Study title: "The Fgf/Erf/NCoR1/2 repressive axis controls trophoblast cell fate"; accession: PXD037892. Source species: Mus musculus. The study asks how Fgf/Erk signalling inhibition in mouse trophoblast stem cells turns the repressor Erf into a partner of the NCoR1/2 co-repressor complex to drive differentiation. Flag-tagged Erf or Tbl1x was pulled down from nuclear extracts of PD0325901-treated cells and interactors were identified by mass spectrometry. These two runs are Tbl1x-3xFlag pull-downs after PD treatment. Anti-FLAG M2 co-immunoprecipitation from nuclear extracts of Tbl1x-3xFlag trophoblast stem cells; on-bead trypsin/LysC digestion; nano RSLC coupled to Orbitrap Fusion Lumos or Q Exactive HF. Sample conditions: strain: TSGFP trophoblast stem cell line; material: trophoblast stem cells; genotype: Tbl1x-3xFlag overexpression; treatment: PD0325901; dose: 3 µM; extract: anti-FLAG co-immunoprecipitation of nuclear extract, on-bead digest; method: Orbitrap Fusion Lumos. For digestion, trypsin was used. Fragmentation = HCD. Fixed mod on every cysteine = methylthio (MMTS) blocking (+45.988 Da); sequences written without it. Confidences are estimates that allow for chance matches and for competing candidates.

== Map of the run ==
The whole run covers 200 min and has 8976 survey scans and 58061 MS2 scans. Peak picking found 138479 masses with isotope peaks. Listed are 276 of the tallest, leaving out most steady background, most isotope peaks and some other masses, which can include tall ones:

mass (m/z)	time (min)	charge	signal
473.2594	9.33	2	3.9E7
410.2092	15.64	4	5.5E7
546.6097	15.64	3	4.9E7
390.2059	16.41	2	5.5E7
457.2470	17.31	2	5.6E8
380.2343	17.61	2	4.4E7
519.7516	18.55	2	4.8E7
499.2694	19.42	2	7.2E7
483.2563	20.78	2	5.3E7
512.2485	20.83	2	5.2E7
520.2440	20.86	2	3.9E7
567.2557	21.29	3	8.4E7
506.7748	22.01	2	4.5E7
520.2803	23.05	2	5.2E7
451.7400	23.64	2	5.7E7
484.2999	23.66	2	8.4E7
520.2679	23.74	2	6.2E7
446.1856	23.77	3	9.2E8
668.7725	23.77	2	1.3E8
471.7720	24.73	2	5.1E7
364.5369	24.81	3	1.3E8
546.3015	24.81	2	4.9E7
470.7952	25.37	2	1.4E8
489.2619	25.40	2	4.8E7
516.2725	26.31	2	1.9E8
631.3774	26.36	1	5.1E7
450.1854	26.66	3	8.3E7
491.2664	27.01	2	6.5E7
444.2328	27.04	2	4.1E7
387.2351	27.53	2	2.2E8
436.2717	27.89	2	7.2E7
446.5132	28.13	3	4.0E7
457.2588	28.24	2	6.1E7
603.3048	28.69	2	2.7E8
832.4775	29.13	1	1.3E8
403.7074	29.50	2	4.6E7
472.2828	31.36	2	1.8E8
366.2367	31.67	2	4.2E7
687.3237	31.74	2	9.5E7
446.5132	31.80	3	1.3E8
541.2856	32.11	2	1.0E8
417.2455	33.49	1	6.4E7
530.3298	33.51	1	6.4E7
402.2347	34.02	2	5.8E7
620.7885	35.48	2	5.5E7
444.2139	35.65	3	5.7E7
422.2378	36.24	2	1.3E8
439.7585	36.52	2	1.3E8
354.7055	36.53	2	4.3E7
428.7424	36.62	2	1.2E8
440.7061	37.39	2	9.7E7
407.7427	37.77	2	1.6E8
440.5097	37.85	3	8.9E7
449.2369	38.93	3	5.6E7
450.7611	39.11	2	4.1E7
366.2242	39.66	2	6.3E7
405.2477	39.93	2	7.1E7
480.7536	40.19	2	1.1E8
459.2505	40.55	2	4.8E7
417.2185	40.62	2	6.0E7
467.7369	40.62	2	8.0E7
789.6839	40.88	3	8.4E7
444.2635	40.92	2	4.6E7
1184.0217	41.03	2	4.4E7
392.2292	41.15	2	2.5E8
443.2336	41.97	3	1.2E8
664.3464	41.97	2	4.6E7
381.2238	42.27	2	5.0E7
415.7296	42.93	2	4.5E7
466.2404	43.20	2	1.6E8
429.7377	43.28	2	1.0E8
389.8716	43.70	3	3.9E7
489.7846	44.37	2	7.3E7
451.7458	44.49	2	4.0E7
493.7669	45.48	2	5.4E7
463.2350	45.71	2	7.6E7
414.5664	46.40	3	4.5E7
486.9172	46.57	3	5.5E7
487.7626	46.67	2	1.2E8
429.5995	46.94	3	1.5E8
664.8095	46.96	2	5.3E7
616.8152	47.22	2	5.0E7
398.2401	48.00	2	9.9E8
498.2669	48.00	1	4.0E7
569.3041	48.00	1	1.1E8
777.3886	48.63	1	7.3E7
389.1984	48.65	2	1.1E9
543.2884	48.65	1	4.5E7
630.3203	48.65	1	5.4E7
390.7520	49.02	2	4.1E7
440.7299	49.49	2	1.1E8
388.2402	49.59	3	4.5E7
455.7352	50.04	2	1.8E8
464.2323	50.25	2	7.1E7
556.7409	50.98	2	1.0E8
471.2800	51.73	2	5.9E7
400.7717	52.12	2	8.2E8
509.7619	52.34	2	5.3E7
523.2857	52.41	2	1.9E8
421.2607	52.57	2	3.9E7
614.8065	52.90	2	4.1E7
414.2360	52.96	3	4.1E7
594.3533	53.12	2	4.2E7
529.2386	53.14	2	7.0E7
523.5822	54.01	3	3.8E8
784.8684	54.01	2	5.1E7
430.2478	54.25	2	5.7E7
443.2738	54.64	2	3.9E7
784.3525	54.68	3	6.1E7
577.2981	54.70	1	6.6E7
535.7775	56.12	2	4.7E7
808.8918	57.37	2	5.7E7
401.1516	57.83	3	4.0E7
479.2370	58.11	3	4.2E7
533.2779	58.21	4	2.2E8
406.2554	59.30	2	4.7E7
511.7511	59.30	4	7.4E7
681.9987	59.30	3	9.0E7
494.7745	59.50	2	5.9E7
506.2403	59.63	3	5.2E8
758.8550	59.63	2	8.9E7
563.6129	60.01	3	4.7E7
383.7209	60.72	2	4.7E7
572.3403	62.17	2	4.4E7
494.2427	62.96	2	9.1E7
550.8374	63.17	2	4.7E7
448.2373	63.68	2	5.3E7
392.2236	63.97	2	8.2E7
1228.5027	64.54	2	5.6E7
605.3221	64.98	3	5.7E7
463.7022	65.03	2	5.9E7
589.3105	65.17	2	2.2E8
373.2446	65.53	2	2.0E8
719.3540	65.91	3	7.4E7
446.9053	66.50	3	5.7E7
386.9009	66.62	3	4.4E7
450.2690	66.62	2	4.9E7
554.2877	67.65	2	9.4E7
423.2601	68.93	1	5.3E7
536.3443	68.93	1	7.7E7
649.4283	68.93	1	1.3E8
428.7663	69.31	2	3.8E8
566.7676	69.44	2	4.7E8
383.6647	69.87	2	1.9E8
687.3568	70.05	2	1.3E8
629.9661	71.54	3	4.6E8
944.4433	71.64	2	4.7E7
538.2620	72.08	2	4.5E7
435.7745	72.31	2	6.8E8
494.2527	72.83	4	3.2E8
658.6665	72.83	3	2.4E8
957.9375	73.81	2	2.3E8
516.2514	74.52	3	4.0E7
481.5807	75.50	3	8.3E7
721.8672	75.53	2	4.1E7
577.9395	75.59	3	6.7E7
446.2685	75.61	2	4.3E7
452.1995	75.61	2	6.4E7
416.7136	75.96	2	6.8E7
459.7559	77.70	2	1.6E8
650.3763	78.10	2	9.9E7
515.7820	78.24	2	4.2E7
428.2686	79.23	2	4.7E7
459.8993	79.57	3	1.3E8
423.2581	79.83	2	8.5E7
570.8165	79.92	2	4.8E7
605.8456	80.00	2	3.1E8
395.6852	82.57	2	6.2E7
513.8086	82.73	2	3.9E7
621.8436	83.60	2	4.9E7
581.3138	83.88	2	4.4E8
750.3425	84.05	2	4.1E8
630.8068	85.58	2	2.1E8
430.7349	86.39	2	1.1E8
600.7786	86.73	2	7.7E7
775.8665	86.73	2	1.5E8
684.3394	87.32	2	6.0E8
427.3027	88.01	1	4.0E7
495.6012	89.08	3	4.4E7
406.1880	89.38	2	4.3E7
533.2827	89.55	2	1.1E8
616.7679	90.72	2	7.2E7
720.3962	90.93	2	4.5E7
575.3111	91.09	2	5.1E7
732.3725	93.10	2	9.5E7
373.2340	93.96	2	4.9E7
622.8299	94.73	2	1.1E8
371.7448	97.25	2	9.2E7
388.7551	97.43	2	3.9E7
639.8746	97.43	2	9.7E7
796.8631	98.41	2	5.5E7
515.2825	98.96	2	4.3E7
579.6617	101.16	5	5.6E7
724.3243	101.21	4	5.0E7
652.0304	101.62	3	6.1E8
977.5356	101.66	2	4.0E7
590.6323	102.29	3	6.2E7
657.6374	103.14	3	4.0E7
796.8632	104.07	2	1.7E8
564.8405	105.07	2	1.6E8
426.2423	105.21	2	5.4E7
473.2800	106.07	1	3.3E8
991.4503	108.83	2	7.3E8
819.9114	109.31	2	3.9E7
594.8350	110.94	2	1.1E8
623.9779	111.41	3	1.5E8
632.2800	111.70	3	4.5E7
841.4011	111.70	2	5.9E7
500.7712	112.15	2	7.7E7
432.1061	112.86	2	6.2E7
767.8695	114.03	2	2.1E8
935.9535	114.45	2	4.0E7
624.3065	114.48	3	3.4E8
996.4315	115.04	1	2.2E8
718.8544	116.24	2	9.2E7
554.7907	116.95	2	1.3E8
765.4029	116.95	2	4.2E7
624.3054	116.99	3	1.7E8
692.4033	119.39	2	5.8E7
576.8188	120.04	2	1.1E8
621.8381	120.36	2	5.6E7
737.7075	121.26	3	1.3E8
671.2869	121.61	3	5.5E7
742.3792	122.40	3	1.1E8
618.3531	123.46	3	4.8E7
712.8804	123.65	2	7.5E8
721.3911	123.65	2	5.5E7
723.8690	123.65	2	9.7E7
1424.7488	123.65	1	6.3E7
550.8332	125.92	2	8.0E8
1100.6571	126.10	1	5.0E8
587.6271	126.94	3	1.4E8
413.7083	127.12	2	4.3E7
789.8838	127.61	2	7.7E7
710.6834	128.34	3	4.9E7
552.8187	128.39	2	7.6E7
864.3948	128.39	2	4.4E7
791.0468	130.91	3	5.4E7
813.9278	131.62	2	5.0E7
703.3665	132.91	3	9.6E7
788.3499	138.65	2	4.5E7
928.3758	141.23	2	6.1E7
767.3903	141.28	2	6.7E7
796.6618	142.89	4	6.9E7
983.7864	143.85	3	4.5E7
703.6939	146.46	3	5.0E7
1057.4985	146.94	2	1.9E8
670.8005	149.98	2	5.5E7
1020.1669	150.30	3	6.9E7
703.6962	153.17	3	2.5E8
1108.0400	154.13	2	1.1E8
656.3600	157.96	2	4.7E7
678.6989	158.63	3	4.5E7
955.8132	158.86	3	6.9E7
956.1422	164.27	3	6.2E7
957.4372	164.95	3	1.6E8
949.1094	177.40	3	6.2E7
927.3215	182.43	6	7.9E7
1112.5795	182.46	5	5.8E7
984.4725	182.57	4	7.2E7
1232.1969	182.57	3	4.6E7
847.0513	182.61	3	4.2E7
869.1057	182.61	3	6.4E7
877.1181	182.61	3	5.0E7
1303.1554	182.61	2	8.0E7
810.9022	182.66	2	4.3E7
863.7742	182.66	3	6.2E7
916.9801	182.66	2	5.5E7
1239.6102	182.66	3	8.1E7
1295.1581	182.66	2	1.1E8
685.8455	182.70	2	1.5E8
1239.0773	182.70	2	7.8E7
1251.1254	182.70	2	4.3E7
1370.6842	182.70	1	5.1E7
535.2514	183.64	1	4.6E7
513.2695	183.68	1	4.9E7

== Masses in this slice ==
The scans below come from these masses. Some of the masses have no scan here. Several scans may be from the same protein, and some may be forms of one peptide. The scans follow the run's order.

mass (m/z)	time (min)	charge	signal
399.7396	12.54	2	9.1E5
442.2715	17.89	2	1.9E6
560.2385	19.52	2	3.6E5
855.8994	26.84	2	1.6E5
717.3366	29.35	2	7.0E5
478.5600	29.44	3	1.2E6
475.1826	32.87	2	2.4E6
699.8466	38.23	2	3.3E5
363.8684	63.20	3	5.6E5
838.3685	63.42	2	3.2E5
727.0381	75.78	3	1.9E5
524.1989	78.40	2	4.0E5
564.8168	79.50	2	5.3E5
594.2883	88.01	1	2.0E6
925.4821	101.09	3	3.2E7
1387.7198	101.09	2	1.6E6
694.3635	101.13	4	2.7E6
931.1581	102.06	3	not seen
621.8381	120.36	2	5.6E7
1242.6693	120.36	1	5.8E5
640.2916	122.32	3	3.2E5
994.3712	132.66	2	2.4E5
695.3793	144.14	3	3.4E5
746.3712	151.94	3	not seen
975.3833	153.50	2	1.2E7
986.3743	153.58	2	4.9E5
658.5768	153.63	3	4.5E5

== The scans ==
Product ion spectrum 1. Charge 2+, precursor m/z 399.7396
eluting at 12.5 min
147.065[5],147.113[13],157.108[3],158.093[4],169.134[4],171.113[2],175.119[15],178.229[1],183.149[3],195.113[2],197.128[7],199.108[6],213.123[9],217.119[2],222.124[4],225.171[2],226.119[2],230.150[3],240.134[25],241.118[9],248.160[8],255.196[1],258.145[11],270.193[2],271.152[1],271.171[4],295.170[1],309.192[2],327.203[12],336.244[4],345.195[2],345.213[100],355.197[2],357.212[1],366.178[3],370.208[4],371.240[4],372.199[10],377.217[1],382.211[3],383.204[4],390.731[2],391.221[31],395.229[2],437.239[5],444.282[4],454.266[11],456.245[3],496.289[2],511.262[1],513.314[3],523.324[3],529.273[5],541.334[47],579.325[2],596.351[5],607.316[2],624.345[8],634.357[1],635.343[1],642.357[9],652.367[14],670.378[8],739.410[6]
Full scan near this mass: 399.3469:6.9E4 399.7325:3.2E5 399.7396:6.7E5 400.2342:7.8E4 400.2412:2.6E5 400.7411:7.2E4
Matches:
#1 KEPVPTK [very strong]
Peak annotations: 147.113 (y1 +K), 248.160 (y2 +T), 345.213 (y3 +P), 444.282 (y4 +V), 541.334 (y5 +P), 271.171 (y5^2), 670.378 (y6 +E), 258.145 (b2 +KE), 355.197 (b3 +P), 454.266 (b4 +V), 652.367 (b6 +PT), 523.324 (y5-H2O), 240.134 (b2-H2O), 241.118 (b2-NH3), 437.239 (b4-NH3), 634.357 (b6-H2O), 635.343 (b6-NH3), 230.150 (a2), 327.203 (a3), 390.731 (prec-H2O^2), 169.134 (int. PV-CO), 171.113 (int. PT-CO), 197.128 (int. PV), 199.108 (int. PT), 395.229 (int. PVPT)

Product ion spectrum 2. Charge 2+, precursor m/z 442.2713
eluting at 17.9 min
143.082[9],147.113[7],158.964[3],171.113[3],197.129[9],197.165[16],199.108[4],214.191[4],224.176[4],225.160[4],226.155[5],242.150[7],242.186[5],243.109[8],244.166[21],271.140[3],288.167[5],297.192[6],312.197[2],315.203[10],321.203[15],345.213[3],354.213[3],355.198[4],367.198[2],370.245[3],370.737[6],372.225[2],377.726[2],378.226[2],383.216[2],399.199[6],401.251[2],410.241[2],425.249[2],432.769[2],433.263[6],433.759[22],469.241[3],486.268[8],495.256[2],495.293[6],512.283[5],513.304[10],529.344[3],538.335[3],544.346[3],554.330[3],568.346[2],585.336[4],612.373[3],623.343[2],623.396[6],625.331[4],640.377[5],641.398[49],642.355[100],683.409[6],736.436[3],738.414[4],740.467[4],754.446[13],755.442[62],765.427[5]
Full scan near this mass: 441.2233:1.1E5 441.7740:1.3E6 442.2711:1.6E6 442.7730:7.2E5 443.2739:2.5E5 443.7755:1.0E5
Matches:
#1 KIGVNQPK [very strong]
Peak annotations: 147.113 (y1 +K), 244.166 (y2 +P), 372.225 (y3 +Q), 486.268 (y4 +N), 585.336 (y5 +V), 642.355 (y6 +G), 755.442 (y7 +I), 378.226 (y7^2), 242.186 (b2 +KI), 640.377 (b6), 226.155 (y2-H2O), 354.213 (y3-H2O), 355.198 (y3-NH3), 469.241 (y4-NH3), 625.331 (y6-NH3), 738.414 (y7-NH3), 224.176 (b2-H2O), 225.160 (b2-NH3), 495.293 (b5-NH3), 214.191 (a2), 433.263 (prec-H2O^2), 433.759 (prec-NH3^2), 171.113 (int. IG), 243.109 (int. NQ), 271.140 (int. GVN), 399.199 (int. GVNQ)

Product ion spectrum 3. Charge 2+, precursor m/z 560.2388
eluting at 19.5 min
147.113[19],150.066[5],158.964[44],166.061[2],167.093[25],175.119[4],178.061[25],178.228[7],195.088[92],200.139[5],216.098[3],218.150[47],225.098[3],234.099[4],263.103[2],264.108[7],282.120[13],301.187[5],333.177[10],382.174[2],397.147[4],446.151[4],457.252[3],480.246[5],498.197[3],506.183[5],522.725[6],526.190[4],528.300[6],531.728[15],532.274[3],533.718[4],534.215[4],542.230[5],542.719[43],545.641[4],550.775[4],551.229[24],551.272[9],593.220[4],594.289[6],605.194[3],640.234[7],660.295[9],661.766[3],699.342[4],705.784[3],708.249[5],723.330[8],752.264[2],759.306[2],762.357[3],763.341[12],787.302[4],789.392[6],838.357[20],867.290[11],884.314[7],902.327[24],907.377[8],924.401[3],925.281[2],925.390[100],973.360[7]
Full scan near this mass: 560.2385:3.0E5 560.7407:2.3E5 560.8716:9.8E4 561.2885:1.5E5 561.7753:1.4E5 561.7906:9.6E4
Matches:
#1 GHNFCAEAPK [moderate]
Peak annotations: 147.113 (y1 +K), 925.390 (y8), 531.728 (y9^2 +H), 195.088 (b2 +GH), 605.194 (b5 +NFC), 973.360 (b9), 907.377 (y8-H2O), 522.725 (y9-H2O^2), 167.093 (a2), 551.229 (prec-H2O^2)

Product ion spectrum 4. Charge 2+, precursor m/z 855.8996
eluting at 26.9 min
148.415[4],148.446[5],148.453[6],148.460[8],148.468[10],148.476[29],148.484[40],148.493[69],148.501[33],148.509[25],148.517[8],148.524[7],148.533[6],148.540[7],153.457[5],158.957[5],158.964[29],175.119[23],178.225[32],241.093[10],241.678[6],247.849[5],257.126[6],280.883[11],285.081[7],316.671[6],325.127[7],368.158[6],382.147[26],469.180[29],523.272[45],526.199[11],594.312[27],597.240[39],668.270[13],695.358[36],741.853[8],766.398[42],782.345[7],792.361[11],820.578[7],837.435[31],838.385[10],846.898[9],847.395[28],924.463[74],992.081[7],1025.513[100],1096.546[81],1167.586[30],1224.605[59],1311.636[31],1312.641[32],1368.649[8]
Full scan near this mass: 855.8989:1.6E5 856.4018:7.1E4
Matches:
#1 GGGGGGGSGAATSAATAGGPHR [very strong]
Peak annotations: 175.119 (y1 +R), 523.272 (y5), 594.312 (y6 +A), 695.358 (y7 +T), 766.398 (y8 +A), 837.435 (y9 +A), 924.463 (y10 +S), 1025.513 (y11 +T), 1096.546 (y12 +A), 1167.586 (y13 +A), 1224.605 (y14 +G), 1311.636 (y15 +S), 1368.649 (y16 +G), 741.853 (y18^2 +GG), 325.127 (b6-H2O), 382.147 (b7-H2O), 469.180 (b8-H2O), 526.199 (b9-H2O), 597.240 (b10-H2O), 668.270 (b11-H2O), 846.898 (prec-H2O^2), 847.395 (prec-NH3^2), 1312.641 (y15+i)

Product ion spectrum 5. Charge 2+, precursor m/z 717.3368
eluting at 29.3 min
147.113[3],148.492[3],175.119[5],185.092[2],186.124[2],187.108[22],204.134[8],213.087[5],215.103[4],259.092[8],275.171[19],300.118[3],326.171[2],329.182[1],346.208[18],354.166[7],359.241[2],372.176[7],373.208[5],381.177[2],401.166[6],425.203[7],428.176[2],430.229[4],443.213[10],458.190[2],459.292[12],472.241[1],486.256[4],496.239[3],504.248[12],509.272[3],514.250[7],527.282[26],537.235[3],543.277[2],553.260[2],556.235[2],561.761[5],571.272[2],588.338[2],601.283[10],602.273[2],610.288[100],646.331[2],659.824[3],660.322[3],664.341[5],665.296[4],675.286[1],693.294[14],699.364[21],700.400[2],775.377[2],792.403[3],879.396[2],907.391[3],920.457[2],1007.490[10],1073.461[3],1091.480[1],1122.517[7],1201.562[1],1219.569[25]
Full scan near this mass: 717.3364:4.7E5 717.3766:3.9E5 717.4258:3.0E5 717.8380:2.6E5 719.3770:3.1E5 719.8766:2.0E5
Matches:
#1 DVPDSQQHPGPEK [very strong]
Peak annotations: 147.113 (y1 +K), 373.208 (y3 +PE), 430.229 (y4 +G), 527.282 (y5 +P), 664.341 (y6 +H), 792.403 (y7 +Q), 920.457 (y8 +Q), 1007.490 (y9 +S), 504.248 (y9^2), 1122.517 (y10 +D), 561.761 (y10^2), 1219.569 (y11 +P), 610.288 (y11^2), 659.824 (y12^2 +V), 215.103 (b2 +DV), 907.391 (b8), 509.272 (y5-H2O), 646.331 (y6-H2O), 775.377 (y7-NH3), 1201.562 (y11-H2O), 601.283 (y11-H2O^2), 187.108 (a2), 879.396 (a8), 185.092 (int. PD-CO), 213.087 (int. PD), 300.118 (int. PDS), 381.177 (int. PGPE), 428.176 (int. PDSQ), 556.235 (int. PDSQQ), 693.294 (int. PDSQQH), 660.322 (y12^2+i)

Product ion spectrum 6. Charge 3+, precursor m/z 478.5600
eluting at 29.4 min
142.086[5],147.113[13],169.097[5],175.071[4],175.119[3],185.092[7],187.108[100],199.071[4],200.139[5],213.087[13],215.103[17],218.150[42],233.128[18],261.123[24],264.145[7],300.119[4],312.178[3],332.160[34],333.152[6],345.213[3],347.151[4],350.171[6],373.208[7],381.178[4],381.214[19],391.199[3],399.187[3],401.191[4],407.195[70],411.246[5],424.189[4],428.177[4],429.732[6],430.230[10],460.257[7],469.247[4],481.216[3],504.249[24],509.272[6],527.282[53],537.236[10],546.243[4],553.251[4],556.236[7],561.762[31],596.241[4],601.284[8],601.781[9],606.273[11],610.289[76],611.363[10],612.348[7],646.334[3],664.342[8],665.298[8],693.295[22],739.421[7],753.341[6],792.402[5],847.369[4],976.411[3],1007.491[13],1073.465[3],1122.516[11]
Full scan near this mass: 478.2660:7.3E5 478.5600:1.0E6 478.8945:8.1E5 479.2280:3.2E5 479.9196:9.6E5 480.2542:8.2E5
The same neutral mass as scan 5, at another charge and at about the same time. Recurring here: scan 5's y5, y6, y7, y9, y9^2, y10, y10^2 and y11^2.
Matches:
#1 DVPDSQQHPGPEK [very strong]
Peak annotations: 147.113 (y1 +K), 373.208 (y3 +PE), 187.108 (y3^2), 430.230 (y4 +G), 527.282 (y5 +P), 264.145 (y5^2), 664.342 (y6 +H), 792.402 (y7 +Q), 1007.491 (y9 +SQ), 504.249 (y9^2), 1122.516 (y10 +D), 561.762 (y10^2), 610.289 (y11^2 +P), 407.195 (y11^3), 215.103 (b2 +DV), 509.272 (y5-H2O), 646.334 (y6-H2O), 553.251 (y10-NH3^2), 601.284 (y11-H2O^2), 601.781 (y11-NH3^2), 185.092 (int. PD-CO), 213.087 (int. PD), 300.119 (int. PDS), 381.178 (int. PGPE), 399.187 (int. VPDS), 428.177 (int. PDSQ), 481.216 (int. SQQH), 556.236 (int. PDSQQ), 693.295 (int. PDSQQH)

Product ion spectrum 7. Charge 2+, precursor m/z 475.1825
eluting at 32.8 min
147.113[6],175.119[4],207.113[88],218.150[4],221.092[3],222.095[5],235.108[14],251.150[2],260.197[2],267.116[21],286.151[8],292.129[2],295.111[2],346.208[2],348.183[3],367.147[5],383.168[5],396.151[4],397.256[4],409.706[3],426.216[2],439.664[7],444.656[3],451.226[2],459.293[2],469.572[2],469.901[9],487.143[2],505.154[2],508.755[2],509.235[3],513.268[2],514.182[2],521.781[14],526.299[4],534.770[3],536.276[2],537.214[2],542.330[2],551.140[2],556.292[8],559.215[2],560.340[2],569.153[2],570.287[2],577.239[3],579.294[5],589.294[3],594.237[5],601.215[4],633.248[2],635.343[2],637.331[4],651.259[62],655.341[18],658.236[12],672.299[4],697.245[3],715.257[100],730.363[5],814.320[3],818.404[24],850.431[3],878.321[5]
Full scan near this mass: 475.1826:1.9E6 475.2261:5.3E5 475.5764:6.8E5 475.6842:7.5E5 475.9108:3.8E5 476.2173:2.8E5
Matches:
#1 AYGGSM(+15.99)CAK [very strong]
Peak annotations: 147.113 (y1 +K), 218.150 (y2 +A), 367.147 (y3 +C), 514.182 (y4 +M(+15.99)), 601.215 (y5 +S), 658.236 (y6 +G), 715.257 (y7 +G), 878.321 (y8 +Y), 439.664 (y8^2), 235.108 (b2 +AY), 292.129 (b3 +G), 537.214 (y5-CH4SO), 594.237 (y6-CH4SO), 651.259 (y7-CH4SO), 697.245 (y7-H2O), 814.320 (y8-CH4SO), 207.113 (a2), 221.092 (int. YG)
Probable second peptide in the scan: MYEEHLK, charge 2, m/z 475.23; its peaks: 260.197 (y2), 295.111 (b2), 397.256 (y3), 526.299 (y4), 655.341 (y5), 818.404 (y6)

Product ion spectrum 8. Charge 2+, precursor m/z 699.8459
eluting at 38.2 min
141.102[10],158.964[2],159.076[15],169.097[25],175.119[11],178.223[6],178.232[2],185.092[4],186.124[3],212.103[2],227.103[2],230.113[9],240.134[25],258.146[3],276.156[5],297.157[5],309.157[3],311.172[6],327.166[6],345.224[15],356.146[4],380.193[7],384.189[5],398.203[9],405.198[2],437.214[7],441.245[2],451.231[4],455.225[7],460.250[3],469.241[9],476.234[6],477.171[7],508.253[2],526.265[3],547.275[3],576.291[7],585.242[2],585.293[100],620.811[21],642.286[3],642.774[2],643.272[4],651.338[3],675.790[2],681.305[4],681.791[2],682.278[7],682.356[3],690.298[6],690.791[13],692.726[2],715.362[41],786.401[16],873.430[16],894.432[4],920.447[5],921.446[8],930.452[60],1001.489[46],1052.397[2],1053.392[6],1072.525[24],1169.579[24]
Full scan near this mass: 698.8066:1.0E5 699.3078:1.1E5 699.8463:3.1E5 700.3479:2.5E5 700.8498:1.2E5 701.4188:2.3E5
Matches:
#1 SAAPAAGSAPAAAEEK [very strong]
Peak annotations: 276.156 (y2 +EK), 405.198 (y3 +E), 476.234 (y4 +A), 547.275 (y5 +A), 715.362 (y7 +PA), 786.401 (y8 +A), 873.430 (y9 +S), 437.214 (y9^2), 930.452 (y10 +G), 1001.489 (y11 +A), 1072.525 (y12 +A), 1169.579 (y13 +P), 585.293 (y13^2), 620.811 (y14^2 +A), 159.076 (b2 +SA), 230.113 (b3 +A), 327.166 (b4 +P), 398.203 (b5 +A), 469.241 (b6 +A), 526.265 (b7 +G), 258.146 (y2-H2O), 576.291 (y13-H2O^2), 212.103 (b3-H2O), 309.157 (b4-H2O), 380.193 (b5-H2O), 451.231 (b6-H2O), 508.253 (b7-H2O), 441.245 (a6), 141.102 (int. AP-CO), 169.097 (int. AP), 240.134 (int. AAP), 297.157 (int. PAAG), 311.172 (int. AAPA), 384.189 (int. PAAGS), 455.225 (int. PAAGSA)

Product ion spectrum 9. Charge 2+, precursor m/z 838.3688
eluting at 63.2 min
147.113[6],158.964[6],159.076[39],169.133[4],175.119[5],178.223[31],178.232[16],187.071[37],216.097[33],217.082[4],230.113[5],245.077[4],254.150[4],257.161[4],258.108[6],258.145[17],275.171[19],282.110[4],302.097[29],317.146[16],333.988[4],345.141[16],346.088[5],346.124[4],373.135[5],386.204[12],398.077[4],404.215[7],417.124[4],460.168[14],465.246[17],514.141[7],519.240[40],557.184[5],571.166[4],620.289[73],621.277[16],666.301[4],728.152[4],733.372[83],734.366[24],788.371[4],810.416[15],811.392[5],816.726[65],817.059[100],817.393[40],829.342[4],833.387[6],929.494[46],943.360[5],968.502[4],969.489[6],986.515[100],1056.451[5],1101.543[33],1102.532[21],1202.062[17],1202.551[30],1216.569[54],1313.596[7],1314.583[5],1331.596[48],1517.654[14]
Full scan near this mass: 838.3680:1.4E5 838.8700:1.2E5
Matches:
#1 SAGEDN(+0.98)DGPVLTDEQK [very strong]
Peak annotations: 147.113 (y1 +K), 275.171 (y2 +Q), 404.215 (y3 +E), 519.240 (y4 +D), 620.289 (y5 +T), 733.372 (y6 +L), 929.494 (y8 +PV), 465.246 (y8^2), 986.515 (y9 +G), 1101.543 (y10 +D), 1216.569 (y11 +N(+0.98)), 1331.596 (y12 +D), 666.301 (y12^2), 1517.654 (y14 +GE), 159.076 (b2 +SA), 216.097 (b3 +G), 345.141 (b4 +E), 460.168 (b5 +D), 943.360 (b10), 1056.451 (b11 +L), 257.161 (y2-H2O), 258.145 (y2-NH3), 386.204 (y3-H2O), 968.502 (y9-H2O), 969.489 (y9-NH3), 1313.596 (y12-H2O), 557.184 (b6-H2O), 317.146 (a4), 187.071 (int. GE), 217.082 (int. TD), 230.113 (int. EQ-CO), 245.077 (int. ED), 254.150 (int. GPV), 258.108 (int. EQ), 302.097 (int. GED), 346.088 (int. DN(+0.98)D), 346.124 (int. TDE), 373.135 (int. DEQ), 417.124 (int. GEDN(+0.98))

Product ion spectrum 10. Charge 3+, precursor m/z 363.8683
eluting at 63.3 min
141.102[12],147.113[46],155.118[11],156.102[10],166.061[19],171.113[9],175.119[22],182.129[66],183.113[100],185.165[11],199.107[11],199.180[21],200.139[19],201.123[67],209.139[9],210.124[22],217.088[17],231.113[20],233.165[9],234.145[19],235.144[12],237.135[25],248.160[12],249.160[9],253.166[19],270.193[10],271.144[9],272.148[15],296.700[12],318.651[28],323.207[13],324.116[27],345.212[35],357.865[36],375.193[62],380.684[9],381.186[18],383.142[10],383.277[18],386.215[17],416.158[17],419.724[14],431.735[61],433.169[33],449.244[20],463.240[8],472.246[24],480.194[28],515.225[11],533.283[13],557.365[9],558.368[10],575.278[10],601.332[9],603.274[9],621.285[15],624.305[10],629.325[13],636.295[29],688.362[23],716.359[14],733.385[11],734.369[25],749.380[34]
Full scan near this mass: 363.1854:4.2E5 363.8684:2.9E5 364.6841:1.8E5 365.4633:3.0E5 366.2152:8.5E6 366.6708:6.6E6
Matches:
#1 QVLIRPCSK [very strong]
Peak annotations: 147.113 (y1 +K), 234.145 (y2 +S), 383.142 (y3 +C), 480.194 (y4 +P), 636.295 (y5 +R), 318.651 (y5^2), 749.380 (y6 +I), 375.193 (y6^2), 431.735 (y7^2 +L), 472.246 (b8^2), 210.124 (b2-H2O), 323.207 (b3-H2O), 296.700 (b5-H2O^2), 419.724 (b7-H2O^2), 463.240 (b8-H2O^2), 200.139 (a2), 357.865 (prec-H2O^3), 383.277 (int. LIR)

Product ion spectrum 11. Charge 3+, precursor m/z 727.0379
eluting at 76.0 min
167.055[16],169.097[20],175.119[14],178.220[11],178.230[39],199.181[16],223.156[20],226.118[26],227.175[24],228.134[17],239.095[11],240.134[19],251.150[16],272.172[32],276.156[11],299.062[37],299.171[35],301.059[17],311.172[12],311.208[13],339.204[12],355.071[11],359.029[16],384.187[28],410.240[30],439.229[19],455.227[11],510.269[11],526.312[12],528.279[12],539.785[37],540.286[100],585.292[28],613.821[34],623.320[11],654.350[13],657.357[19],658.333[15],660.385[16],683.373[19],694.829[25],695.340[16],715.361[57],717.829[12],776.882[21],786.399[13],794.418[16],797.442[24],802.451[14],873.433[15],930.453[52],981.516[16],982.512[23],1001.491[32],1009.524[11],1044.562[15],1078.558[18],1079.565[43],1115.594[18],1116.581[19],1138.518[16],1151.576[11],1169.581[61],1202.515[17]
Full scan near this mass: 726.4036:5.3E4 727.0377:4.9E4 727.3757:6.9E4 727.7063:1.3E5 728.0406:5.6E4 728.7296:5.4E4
Against scan 8, this peptide measures about 780.41 Da heavier. The peaks in common include that scan's y2, y7, y8, y9, y10, y11, y13 and y13^2.
Matches:
#1 GAVAVSAAPGSAAPAAGSAPAAAEEK [strong]
Peak annotations: 276.156 (y2 +EK), 715.361 (y7), 786.399 (y8 +A), 873.433 (y9 +S), 930.453 (y10 +G), 1001.491 (y11 +A), 1169.581 (y13 +PA), 585.292 (y13^2), 776.882 (y18^2), 228.134 (b3 +GAV), 299.171 (b4 +A), 1151.576 (y13-H2O), 226.118 (int. APG), 240.134 (int. AAP), 311.172 (int. AAPA), 384.187 (int. PGSAA), 455.227 (int. PAAGSA)

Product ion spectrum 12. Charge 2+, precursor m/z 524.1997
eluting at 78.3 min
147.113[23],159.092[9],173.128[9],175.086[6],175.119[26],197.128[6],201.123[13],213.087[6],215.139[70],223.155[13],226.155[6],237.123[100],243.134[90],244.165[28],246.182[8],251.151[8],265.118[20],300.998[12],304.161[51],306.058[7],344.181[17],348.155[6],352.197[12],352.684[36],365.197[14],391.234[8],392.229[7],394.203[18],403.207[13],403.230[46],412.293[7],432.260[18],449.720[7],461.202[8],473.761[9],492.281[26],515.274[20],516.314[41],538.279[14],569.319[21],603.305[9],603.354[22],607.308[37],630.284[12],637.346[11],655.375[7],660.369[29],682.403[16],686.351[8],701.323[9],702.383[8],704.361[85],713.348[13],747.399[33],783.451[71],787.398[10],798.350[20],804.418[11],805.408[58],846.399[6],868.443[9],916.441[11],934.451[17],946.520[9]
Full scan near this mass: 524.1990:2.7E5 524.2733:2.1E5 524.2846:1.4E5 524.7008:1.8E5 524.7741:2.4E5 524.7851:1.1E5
Matches: unidentified

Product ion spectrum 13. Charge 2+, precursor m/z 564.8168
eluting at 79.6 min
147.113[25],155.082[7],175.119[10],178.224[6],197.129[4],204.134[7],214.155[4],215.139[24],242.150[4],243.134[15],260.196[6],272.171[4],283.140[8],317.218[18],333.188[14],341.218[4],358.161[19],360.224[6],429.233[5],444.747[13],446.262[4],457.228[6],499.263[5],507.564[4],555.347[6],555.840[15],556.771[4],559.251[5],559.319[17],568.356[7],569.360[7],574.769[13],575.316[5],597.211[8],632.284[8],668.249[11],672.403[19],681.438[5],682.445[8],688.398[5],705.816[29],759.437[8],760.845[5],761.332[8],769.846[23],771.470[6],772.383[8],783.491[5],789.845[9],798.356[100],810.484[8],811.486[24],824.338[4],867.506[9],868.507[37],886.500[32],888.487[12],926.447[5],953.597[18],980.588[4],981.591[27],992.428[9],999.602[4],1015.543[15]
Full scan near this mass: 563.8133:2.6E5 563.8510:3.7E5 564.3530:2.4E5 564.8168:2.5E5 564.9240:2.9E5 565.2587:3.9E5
Matches:
#1 IEDVIAQGVGK [very strong]
Peak annotations: 147.113 (y1 +K), 204.134 (y2 +G), 360.224 (y4 +GV), 559.319 (y6 +AQ), 672.403 (y7 +I), 771.470 (y8 +V), 886.500 (y9 +D), 1015.543 (y10 +E), 243.134 (b2 +IE), 358.161 (b3 +D), 457.228 (b4 +V), 215.139 (a2), 429.233 (a4)

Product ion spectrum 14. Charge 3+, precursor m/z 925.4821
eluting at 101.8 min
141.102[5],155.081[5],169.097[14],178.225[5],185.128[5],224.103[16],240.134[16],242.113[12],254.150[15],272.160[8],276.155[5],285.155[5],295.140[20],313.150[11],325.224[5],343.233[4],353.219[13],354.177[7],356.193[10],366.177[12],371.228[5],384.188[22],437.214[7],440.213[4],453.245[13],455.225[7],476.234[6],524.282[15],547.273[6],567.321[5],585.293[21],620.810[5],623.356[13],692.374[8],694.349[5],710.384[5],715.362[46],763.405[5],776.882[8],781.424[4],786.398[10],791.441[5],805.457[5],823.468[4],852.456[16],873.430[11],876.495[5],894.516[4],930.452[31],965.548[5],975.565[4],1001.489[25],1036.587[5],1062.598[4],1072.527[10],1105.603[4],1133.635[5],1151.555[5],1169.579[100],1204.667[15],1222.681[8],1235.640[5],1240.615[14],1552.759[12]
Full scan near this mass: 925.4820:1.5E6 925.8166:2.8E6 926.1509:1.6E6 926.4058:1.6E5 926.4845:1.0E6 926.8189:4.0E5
Against scan 11, this peptide measures about 595.33 Da heavier. Recurring here: scan 11's y7, y8, y9, y10, y11, y13, y13^2 and y18^2. Shifted by that mass: scan 11's b3 to 823.468 (b10 here).
Matches:
#1 LASVPAGGAVAVSAAPGSAAPAAGSAPAAAEEK [very strong]
Peak annotations: 276.155 (y2 +EK), 476.234 (y4 +AE), 547.273 (y5 +A), 715.362 (y7 +PA), 786.398 (y8 +A), 873.430 (y9 +S), 437.214 (y9^2), 930.452 (y10 +G), 1001.489 (y11 +A), 1072.527 (y12 +A), 1169.579 (y13 +P), 585.293 (y13^2), 1240.615 (y14 +A), 620.810 (y14^2), 1552.759 (y18), 776.882 (y18^2), 185.128 (b2 +LA), 272.160 (b3 +S), 371.228 (b4 +V), 823.468 (b10), 1222.681 (b15), 254.150 (b3-H2O), 353.219 (b4-H2O), 805.457 (b10-H2O), 876.495 (b11-H2O), 975.565 (b12-H2O), 1062.598 (b13-H2O), 1133.635 (b14-H2O), 1204.667 (b15-H2O), 343.233 (a4), 141.102 (int. PA-CO), 155.081 (int. PG), 169.097 (int. PA), 224.103 (int. PGS-H2O), 240.134 (int. AAP), 242.113 (int. PGS), 285.155 (int. GGAV), 313.150 (int. APGS), 354.177 (int. PAGGA), 384.188 (int. PGSAA), 440.213 (int. PAAAE), 453.245 (int. PAGGAV), 455.225 (int. PAAGSA)

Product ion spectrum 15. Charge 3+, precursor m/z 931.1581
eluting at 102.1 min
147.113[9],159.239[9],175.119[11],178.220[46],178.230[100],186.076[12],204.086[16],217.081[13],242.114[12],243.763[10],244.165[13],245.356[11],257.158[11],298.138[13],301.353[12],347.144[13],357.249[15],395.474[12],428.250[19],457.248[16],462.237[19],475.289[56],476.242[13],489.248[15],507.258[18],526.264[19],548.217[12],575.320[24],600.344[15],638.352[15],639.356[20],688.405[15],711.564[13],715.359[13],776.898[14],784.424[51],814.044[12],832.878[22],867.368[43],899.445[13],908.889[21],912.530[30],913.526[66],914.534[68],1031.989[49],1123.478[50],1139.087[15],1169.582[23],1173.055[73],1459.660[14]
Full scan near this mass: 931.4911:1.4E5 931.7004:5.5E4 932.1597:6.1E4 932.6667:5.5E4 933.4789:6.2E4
Matches: no confident match

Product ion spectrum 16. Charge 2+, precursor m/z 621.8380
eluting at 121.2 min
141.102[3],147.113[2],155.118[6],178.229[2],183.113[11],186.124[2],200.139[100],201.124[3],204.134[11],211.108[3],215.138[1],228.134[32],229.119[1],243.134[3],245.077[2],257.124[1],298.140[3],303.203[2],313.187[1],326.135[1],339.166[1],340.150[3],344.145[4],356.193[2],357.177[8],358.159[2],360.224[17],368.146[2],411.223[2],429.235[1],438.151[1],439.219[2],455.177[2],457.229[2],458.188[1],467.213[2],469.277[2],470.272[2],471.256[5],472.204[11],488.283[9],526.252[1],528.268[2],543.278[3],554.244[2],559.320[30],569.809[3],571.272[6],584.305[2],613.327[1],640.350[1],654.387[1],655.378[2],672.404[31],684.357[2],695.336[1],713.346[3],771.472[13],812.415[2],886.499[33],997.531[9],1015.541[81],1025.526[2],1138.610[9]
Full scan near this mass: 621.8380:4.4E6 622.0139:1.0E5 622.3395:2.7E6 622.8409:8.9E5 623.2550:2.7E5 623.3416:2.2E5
Against scan 13, this peptide measures about 114.04 Da heavier. The peaks in common include scan 13's y1, y2, y4, y6, y7, y8, y9 and y10. Shifted by that mass: scan 13's b2 to 357.177 (b3 here), b3 to 472.204 (b4 here), b4 to 571.272 (b5 here).
Matches:
#1 NIEDVIAQGVGK [very strong]
Peak annotations: 147.113 (y1 +K), 204.134 (y2 +G), 303.203 (y3 +V), 360.224 (y4 +G), 488.283 (y5 +Q), 559.320 (y6 +A), 672.404 (y7 +I), 771.472 (y8 +V), 886.499 (y9 +D), 1015.541 (y10 +E), 228.134 (b2 +NI), 357.177 (b3 +E), 472.204 (b4 +D), 571.272 (b5 +V), 684.357 (b6 +I), 186.124 (y2-H2O), 471.256 (y5-NH3), 655.378 (y7-NH3), 997.531 (y10-H2O), 211.108 (b2-NH3), 339.166 (b3-H2O), 340.150 (b3-NH3), 455.177 (b4-NH3), 554.244 (b5-NH3), 200.139 (a2), 543.278 (a5), 613.327 (prec-NH3^2), 215.138 (int. IE-CO), 243.134 (int. IE), 245.077 (int. ED), 257.124 (int. AQG), 313.187 (int. IAQ), 326.135 (int. EDV-H2O), 344.145 (int. EDV), 356.193 (int. AQGV), 358.159 (int. IED), 457.229 (int. IEDV)

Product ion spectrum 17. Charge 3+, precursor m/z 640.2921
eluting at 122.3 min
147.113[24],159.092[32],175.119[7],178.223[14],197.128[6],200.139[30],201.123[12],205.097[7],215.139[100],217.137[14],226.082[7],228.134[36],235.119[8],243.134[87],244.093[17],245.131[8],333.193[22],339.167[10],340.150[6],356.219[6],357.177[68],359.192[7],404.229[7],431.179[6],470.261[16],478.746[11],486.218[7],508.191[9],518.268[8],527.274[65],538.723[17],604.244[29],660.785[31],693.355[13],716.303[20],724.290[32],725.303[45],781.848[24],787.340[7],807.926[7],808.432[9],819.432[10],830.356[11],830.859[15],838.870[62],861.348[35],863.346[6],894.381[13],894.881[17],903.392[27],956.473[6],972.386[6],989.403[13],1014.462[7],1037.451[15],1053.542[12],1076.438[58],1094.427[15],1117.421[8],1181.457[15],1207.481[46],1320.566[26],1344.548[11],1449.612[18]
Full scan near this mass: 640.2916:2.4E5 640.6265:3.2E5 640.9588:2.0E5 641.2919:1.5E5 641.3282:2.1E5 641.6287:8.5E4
Matches:
#1 IENLELMSQHGCNAWK [very strong]
Peak annotations: 147.113 (y1 +K), 333.193 (y2 +W), 404.229 (y3 +A), 518.268 (y4 +N), 724.290 (y6 +GC), 861.348 (y7 +H), 431.179 (y7^2), 989.403 (y8 +Q), 1076.438 (y9 +S), 538.723 (y9^2), 1207.481 (y10 +M), 604.244 (y10^2), 1320.566 (y11 +L), 660.785 (y11^2), 1449.612 (y12 +E), 725.303 (y12^2), 781.848 (y13^2 +L), 838.870 (y14^2 +N), 903.392 (y15^2 +E), 243.134 (b2 +IE), 357.177 (b3 +N), 470.261 (b4 +L), 972.386 (y8-NH3), 716.303 (y12-H2O^2), 830.356 (y14-NH3^2), 894.381 (y15-H2O^2), 894.881 (y15-NH3^2), 339.167 (b3-H2O), 340.150 (b3-NH3), 215.139 (a2), 200.139 (int. NL-CO), 217.137 (int. LM-CO), 226.082 (int. EN-H2O), 228.134 (int. NL), 244.093 (int. EN), 245.131 (int. LM), 356.219 (int. LEL), 486.218 (int. ENLE), 159.092 (imm(W)), 830.859 (y14-NH3^2+i)

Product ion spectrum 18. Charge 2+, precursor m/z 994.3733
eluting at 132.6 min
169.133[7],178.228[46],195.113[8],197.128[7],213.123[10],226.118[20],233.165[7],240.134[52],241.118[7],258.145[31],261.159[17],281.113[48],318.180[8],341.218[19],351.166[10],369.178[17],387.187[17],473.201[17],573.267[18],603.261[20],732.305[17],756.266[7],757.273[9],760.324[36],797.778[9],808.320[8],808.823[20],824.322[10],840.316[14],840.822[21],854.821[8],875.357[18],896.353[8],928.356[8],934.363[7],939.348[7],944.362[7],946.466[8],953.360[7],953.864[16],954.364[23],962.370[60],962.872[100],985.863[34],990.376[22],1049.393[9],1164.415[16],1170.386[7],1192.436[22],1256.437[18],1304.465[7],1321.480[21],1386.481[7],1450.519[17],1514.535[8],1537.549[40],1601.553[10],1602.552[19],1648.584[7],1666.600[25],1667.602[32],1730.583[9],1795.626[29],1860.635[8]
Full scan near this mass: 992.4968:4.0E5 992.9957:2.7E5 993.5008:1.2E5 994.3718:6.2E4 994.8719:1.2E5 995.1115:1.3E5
Matches: unidentified

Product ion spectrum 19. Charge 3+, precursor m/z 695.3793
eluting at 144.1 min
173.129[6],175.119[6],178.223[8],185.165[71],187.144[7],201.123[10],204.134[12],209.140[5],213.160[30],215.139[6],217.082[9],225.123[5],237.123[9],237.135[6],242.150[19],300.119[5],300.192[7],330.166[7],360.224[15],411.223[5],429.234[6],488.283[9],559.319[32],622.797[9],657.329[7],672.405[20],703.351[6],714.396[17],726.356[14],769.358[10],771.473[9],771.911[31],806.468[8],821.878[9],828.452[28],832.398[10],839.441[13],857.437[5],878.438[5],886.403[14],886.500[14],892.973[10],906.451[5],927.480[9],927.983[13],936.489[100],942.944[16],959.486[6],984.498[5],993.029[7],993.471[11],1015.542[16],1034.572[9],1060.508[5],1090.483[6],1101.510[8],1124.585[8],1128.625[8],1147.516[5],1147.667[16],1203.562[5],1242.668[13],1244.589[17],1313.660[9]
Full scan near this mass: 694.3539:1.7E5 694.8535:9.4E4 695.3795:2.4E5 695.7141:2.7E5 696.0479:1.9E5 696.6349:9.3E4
Relative to scan 16, this peptide measures about 841.45 Da heavier. Recurring here: scan 16's y2, y4, y5, y6, y7, y8, y9 and y10. Moved by the same mass: that scan's b4 to 1313.660 (b12 here).
Matches:
#1 VISELN(+0.98)GKNIEDVIAQGVGK [very strong]
Peak annotations: 204.134 (y2 +GK), 360.224 (y4 +GV), 488.283 (y5 +Q), 559.319 (y6 +A), 672.405 (y7 +I), 771.473 (y8 +V), 886.500 (y9 +D), 1015.542 (y10 +E), 1128.625 (y11 +I), 1242.668 (y12 +N), 714.396 (y14^2 +GK), 771.911 (y15^2 +N(+0.98)), 828.452 (y16^2 +L), 892.973 (y17^2 +E), 936.489 (y18^2 +S), 993.029 (y19^2 +I), 213.160 (b2 +VI), 300.192 (b3 +S), 429.234 (b4 +E), 1313.660 (b12), 657.329 (b12^2), 927.480 (y18-H2O^2), 927.983 (y18-NH3^2), 411.223 (b4-H2O), 185.165 (a2), 173.129 (int. IS-CO), 201.123 (int. IS), 217.082 (int. SE), 330.166 (int. ISE)

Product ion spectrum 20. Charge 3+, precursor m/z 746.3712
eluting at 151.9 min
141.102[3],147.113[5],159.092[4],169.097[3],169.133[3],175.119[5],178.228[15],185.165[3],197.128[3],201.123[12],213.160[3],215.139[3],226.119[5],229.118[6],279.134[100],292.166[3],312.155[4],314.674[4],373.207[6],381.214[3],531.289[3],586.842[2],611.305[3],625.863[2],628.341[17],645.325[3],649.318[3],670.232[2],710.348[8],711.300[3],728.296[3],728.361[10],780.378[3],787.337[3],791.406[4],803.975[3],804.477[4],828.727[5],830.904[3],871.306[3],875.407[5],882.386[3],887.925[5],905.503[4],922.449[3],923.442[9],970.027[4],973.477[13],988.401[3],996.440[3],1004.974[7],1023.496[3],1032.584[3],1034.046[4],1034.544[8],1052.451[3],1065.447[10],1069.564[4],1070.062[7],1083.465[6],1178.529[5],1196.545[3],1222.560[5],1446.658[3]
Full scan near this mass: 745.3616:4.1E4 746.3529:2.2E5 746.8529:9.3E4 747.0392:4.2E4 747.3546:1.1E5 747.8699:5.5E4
Matches:
#1 YKPVDVEALGLHDYCDIIK [moderate]
Peak annotations: 147.113 (y1 +K), 1052.451 (y8), 1222.560 (y10 +GL), 973.477 (y17^2), 649.318 (y17^3), 292.166 (b2 +YK), 875.407 (b15^2)

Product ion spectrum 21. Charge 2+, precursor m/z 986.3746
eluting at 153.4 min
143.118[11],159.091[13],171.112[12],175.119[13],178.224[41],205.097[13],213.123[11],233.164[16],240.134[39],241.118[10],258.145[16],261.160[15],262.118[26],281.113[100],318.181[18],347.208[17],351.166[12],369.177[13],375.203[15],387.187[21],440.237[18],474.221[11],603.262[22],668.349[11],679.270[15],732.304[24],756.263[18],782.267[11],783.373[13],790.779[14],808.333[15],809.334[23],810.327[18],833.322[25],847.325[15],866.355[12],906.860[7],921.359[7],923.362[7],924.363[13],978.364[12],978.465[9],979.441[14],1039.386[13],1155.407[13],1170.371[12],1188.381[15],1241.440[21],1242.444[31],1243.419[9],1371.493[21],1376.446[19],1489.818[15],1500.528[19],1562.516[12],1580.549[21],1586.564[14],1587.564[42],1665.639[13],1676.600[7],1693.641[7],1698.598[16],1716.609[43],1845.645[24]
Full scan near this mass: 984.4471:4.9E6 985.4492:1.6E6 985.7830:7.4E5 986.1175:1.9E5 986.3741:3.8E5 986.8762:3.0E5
Matches:
#1 KEESEESDDDMGFGLFD with a sodium ion in place of a proton (+21.982 Da) (unlocalised) [weak]
Peak annotations: 281.113 (y2 +FD), 923.362 (y8), 258.145 (b2 +KE), 387.187 (b3 +E), 474.221 (b4 +S), 603.262 (b5 +E), 732.304 (b6 +E), 240.134 (b2-H2O), 241.118 (b2-NH3), 369.177 (b3-H2O), 262.118 (int. GFG), 318.181 (int. FGL), 375.203 (int. GFGL)

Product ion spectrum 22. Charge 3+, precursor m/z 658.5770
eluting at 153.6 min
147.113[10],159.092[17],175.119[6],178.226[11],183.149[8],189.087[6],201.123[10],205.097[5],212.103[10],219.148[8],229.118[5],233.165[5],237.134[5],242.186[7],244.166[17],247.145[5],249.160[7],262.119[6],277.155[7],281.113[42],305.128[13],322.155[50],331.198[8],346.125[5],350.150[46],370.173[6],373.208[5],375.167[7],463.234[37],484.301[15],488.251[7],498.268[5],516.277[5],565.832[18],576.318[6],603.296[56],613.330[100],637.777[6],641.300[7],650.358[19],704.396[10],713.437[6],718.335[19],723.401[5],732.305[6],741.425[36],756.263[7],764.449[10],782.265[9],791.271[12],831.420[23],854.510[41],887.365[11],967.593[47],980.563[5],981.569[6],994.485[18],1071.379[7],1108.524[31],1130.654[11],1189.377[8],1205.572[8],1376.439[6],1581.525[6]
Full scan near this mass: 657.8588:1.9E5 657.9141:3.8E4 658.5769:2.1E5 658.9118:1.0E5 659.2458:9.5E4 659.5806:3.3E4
Matches:
#1 KEESEESDDDMGFGLFD plus an aluminium ion in place of three protons (+23.958 Da), site not determined [weak]
Peak annotations: 281.113 (y2 +FD), 756.263 (b6), 1376.439 (b12), 782.265 (b14-NH3^2)

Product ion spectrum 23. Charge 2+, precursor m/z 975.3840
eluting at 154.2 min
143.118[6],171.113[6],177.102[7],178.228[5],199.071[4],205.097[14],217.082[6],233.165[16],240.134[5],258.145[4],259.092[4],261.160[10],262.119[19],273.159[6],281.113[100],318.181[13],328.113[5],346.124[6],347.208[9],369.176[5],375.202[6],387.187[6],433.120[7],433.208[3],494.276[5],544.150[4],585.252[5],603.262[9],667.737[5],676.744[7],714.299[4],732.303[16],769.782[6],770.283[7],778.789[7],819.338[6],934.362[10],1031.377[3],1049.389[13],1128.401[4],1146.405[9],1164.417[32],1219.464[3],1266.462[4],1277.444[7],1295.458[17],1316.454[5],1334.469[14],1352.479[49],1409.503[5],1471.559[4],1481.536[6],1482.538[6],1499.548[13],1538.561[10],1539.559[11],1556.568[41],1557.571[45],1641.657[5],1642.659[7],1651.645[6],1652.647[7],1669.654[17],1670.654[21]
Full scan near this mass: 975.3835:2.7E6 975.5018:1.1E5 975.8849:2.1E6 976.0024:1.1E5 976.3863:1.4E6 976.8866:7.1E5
Matches:
#1 KEESEESDDDMGFGLFD [very strong]
Peak annotations: 281.113 (y2 +FD), 258.145 (b2 +KE), 387.187 (b3 +E), 603.262 (b5 +SE), 732.303 (b6 +E), 819.338 (b7 +S), 934.362 (b8 +D), 1049.389 (b9 +D), 1164.417 (b10 +D), 1295.458 (b11 +M), 1352.479 (b12 +G), 676.744 (b12^2), 1499.548 (b13 +F), 1556.568 (b14 +G), 778.789 (b14^2), 1669.654 (b15 +L), 433.208 (y4-H2O), 240.134 (b2-H2O), 369.176 (b3-H2O), 585.252 (b5-H2O), 714.299 (b6-H2O), 1031.377 (b9-H2O), 1146.405 (b10-H2O), 1277.444 (b11-H2O), 1334.469 (b12-H2O), 667.737 (b12-H2O^2), 1481.536 (b13-H2O), 1538.561 (b14-H2O), 769.782 (b14-H2O^2), 1651.645 (b15-H2O), 1471.559 (a13), 1641.657 (a15), 143.118 (int. GL-CO), 171.113 (int. GL), 177.102 (int. GF-CO), 199.071 (int. ES-H2O), 205.097 (int. GF), 217.082 (int. ES), 233.165 (int. LF-CO), 259.092 (int. EE), 261.160 (int. LF), 262.119 (int. GFG), 318.181 (int. FGL), 328.113 (int. EES-H2O), 346.124 (int. EES), 375.202 (int. GFGL), 433.120 (int. SDDD), 770.283 (b14-H2O^2+i), 1482.538 (b13-H2O+i), 1539.559 (b14-H2O+i), 1557.571 (b14+i), 1642.659 (a15+i), 1652.647 (b15-H2O+i), 1670.654 (b15+i)

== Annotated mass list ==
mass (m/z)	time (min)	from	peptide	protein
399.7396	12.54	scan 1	KEPVPTK	Brd4
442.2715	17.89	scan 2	KIGVNQPK	Cct2
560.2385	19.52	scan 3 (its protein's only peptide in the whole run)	GHNFCAEAPK (uncertain)	Nell1, if the peptide is right (rests on one peptide)
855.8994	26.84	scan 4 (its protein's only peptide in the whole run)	GGGGGGGSGAATSAATAGGPHR	Ifrd1 (rests on one peptide)
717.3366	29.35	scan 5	DVPDSQQHPGPEK	Brd4
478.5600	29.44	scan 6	DVPDSQQHPGPEK	Brd4
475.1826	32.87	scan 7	AYGGSM(+15.99)CAK	Rpl34
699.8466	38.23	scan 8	SAAPAAGSAPAAAEEK	Rplp2
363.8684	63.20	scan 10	QVLIRPCSK	Rps15a
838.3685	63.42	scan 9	SAGEDN(+0.98)DGPVLTDEQK	Arl6ip4
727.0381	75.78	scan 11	GAVAVSAAPGSAAPAAGSAPAAAEEK	Rplp2
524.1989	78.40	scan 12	unknown	-
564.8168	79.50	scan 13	IEDVIAQGVGK	Rplp2
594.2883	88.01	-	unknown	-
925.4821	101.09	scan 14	LASVPAGGAVAVSAAPGSAAPAAGSAPAAAEEK	Rplp2
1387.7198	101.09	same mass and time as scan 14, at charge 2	LASVPAGGAVAVSAAPGSAAPAAGSAPAAAEEK	Rplp2
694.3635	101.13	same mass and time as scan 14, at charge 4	LASVPAGGAVAVSAAPGSAAPAAGSAPAAAEEK	Rplp2
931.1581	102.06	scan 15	unknown	-
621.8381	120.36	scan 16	NIEDVIAQGVGK	Rplp2
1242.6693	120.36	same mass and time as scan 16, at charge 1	NIEDVIAQGVGK	Rplp2
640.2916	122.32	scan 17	IENLELMSQHGCNAWK	Bcas2
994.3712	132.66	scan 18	unknown	-
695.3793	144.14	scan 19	VISELN(+0.98)GKNIEDVIAQGVGK	Rplp2
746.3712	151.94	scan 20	YKPVDVEALGLHDYCDIIK (uncertain)	Brd4, if the peptide is right
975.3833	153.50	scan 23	KEESEESDDDMGFGLFD	Rplp2
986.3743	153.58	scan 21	KEESEESDDDMGFGLFD and a sodium ion in place of a proton (+21.982 Da), position not fixed by the fragments (only a guess)	Rplp2, if the peptide is right
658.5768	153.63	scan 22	KEESEESDDDMGFGLFD with an aluminium ion in place of three protons (+23.958 Da); the site is not settled (only a guess)	Rplp2, if the peptide is right

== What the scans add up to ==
- Scans 1, 5 and 6: 2 peptides of Bromodomain-containing protein 4 (Brd4, Q9ESU6). These scans cover residues 335-347 and 587-593 of its 1400 residues. Scan 20 may belong here too.
- Scans 8, 11, 13, 14, 16, 19 and 23: 7 peptides of Large ribosomal subunit protein P2 (Rplp2, P99027). These scans cover residues 42-94 and 99-115 of its 115 residues. Scans 21 and 22 may belong here too.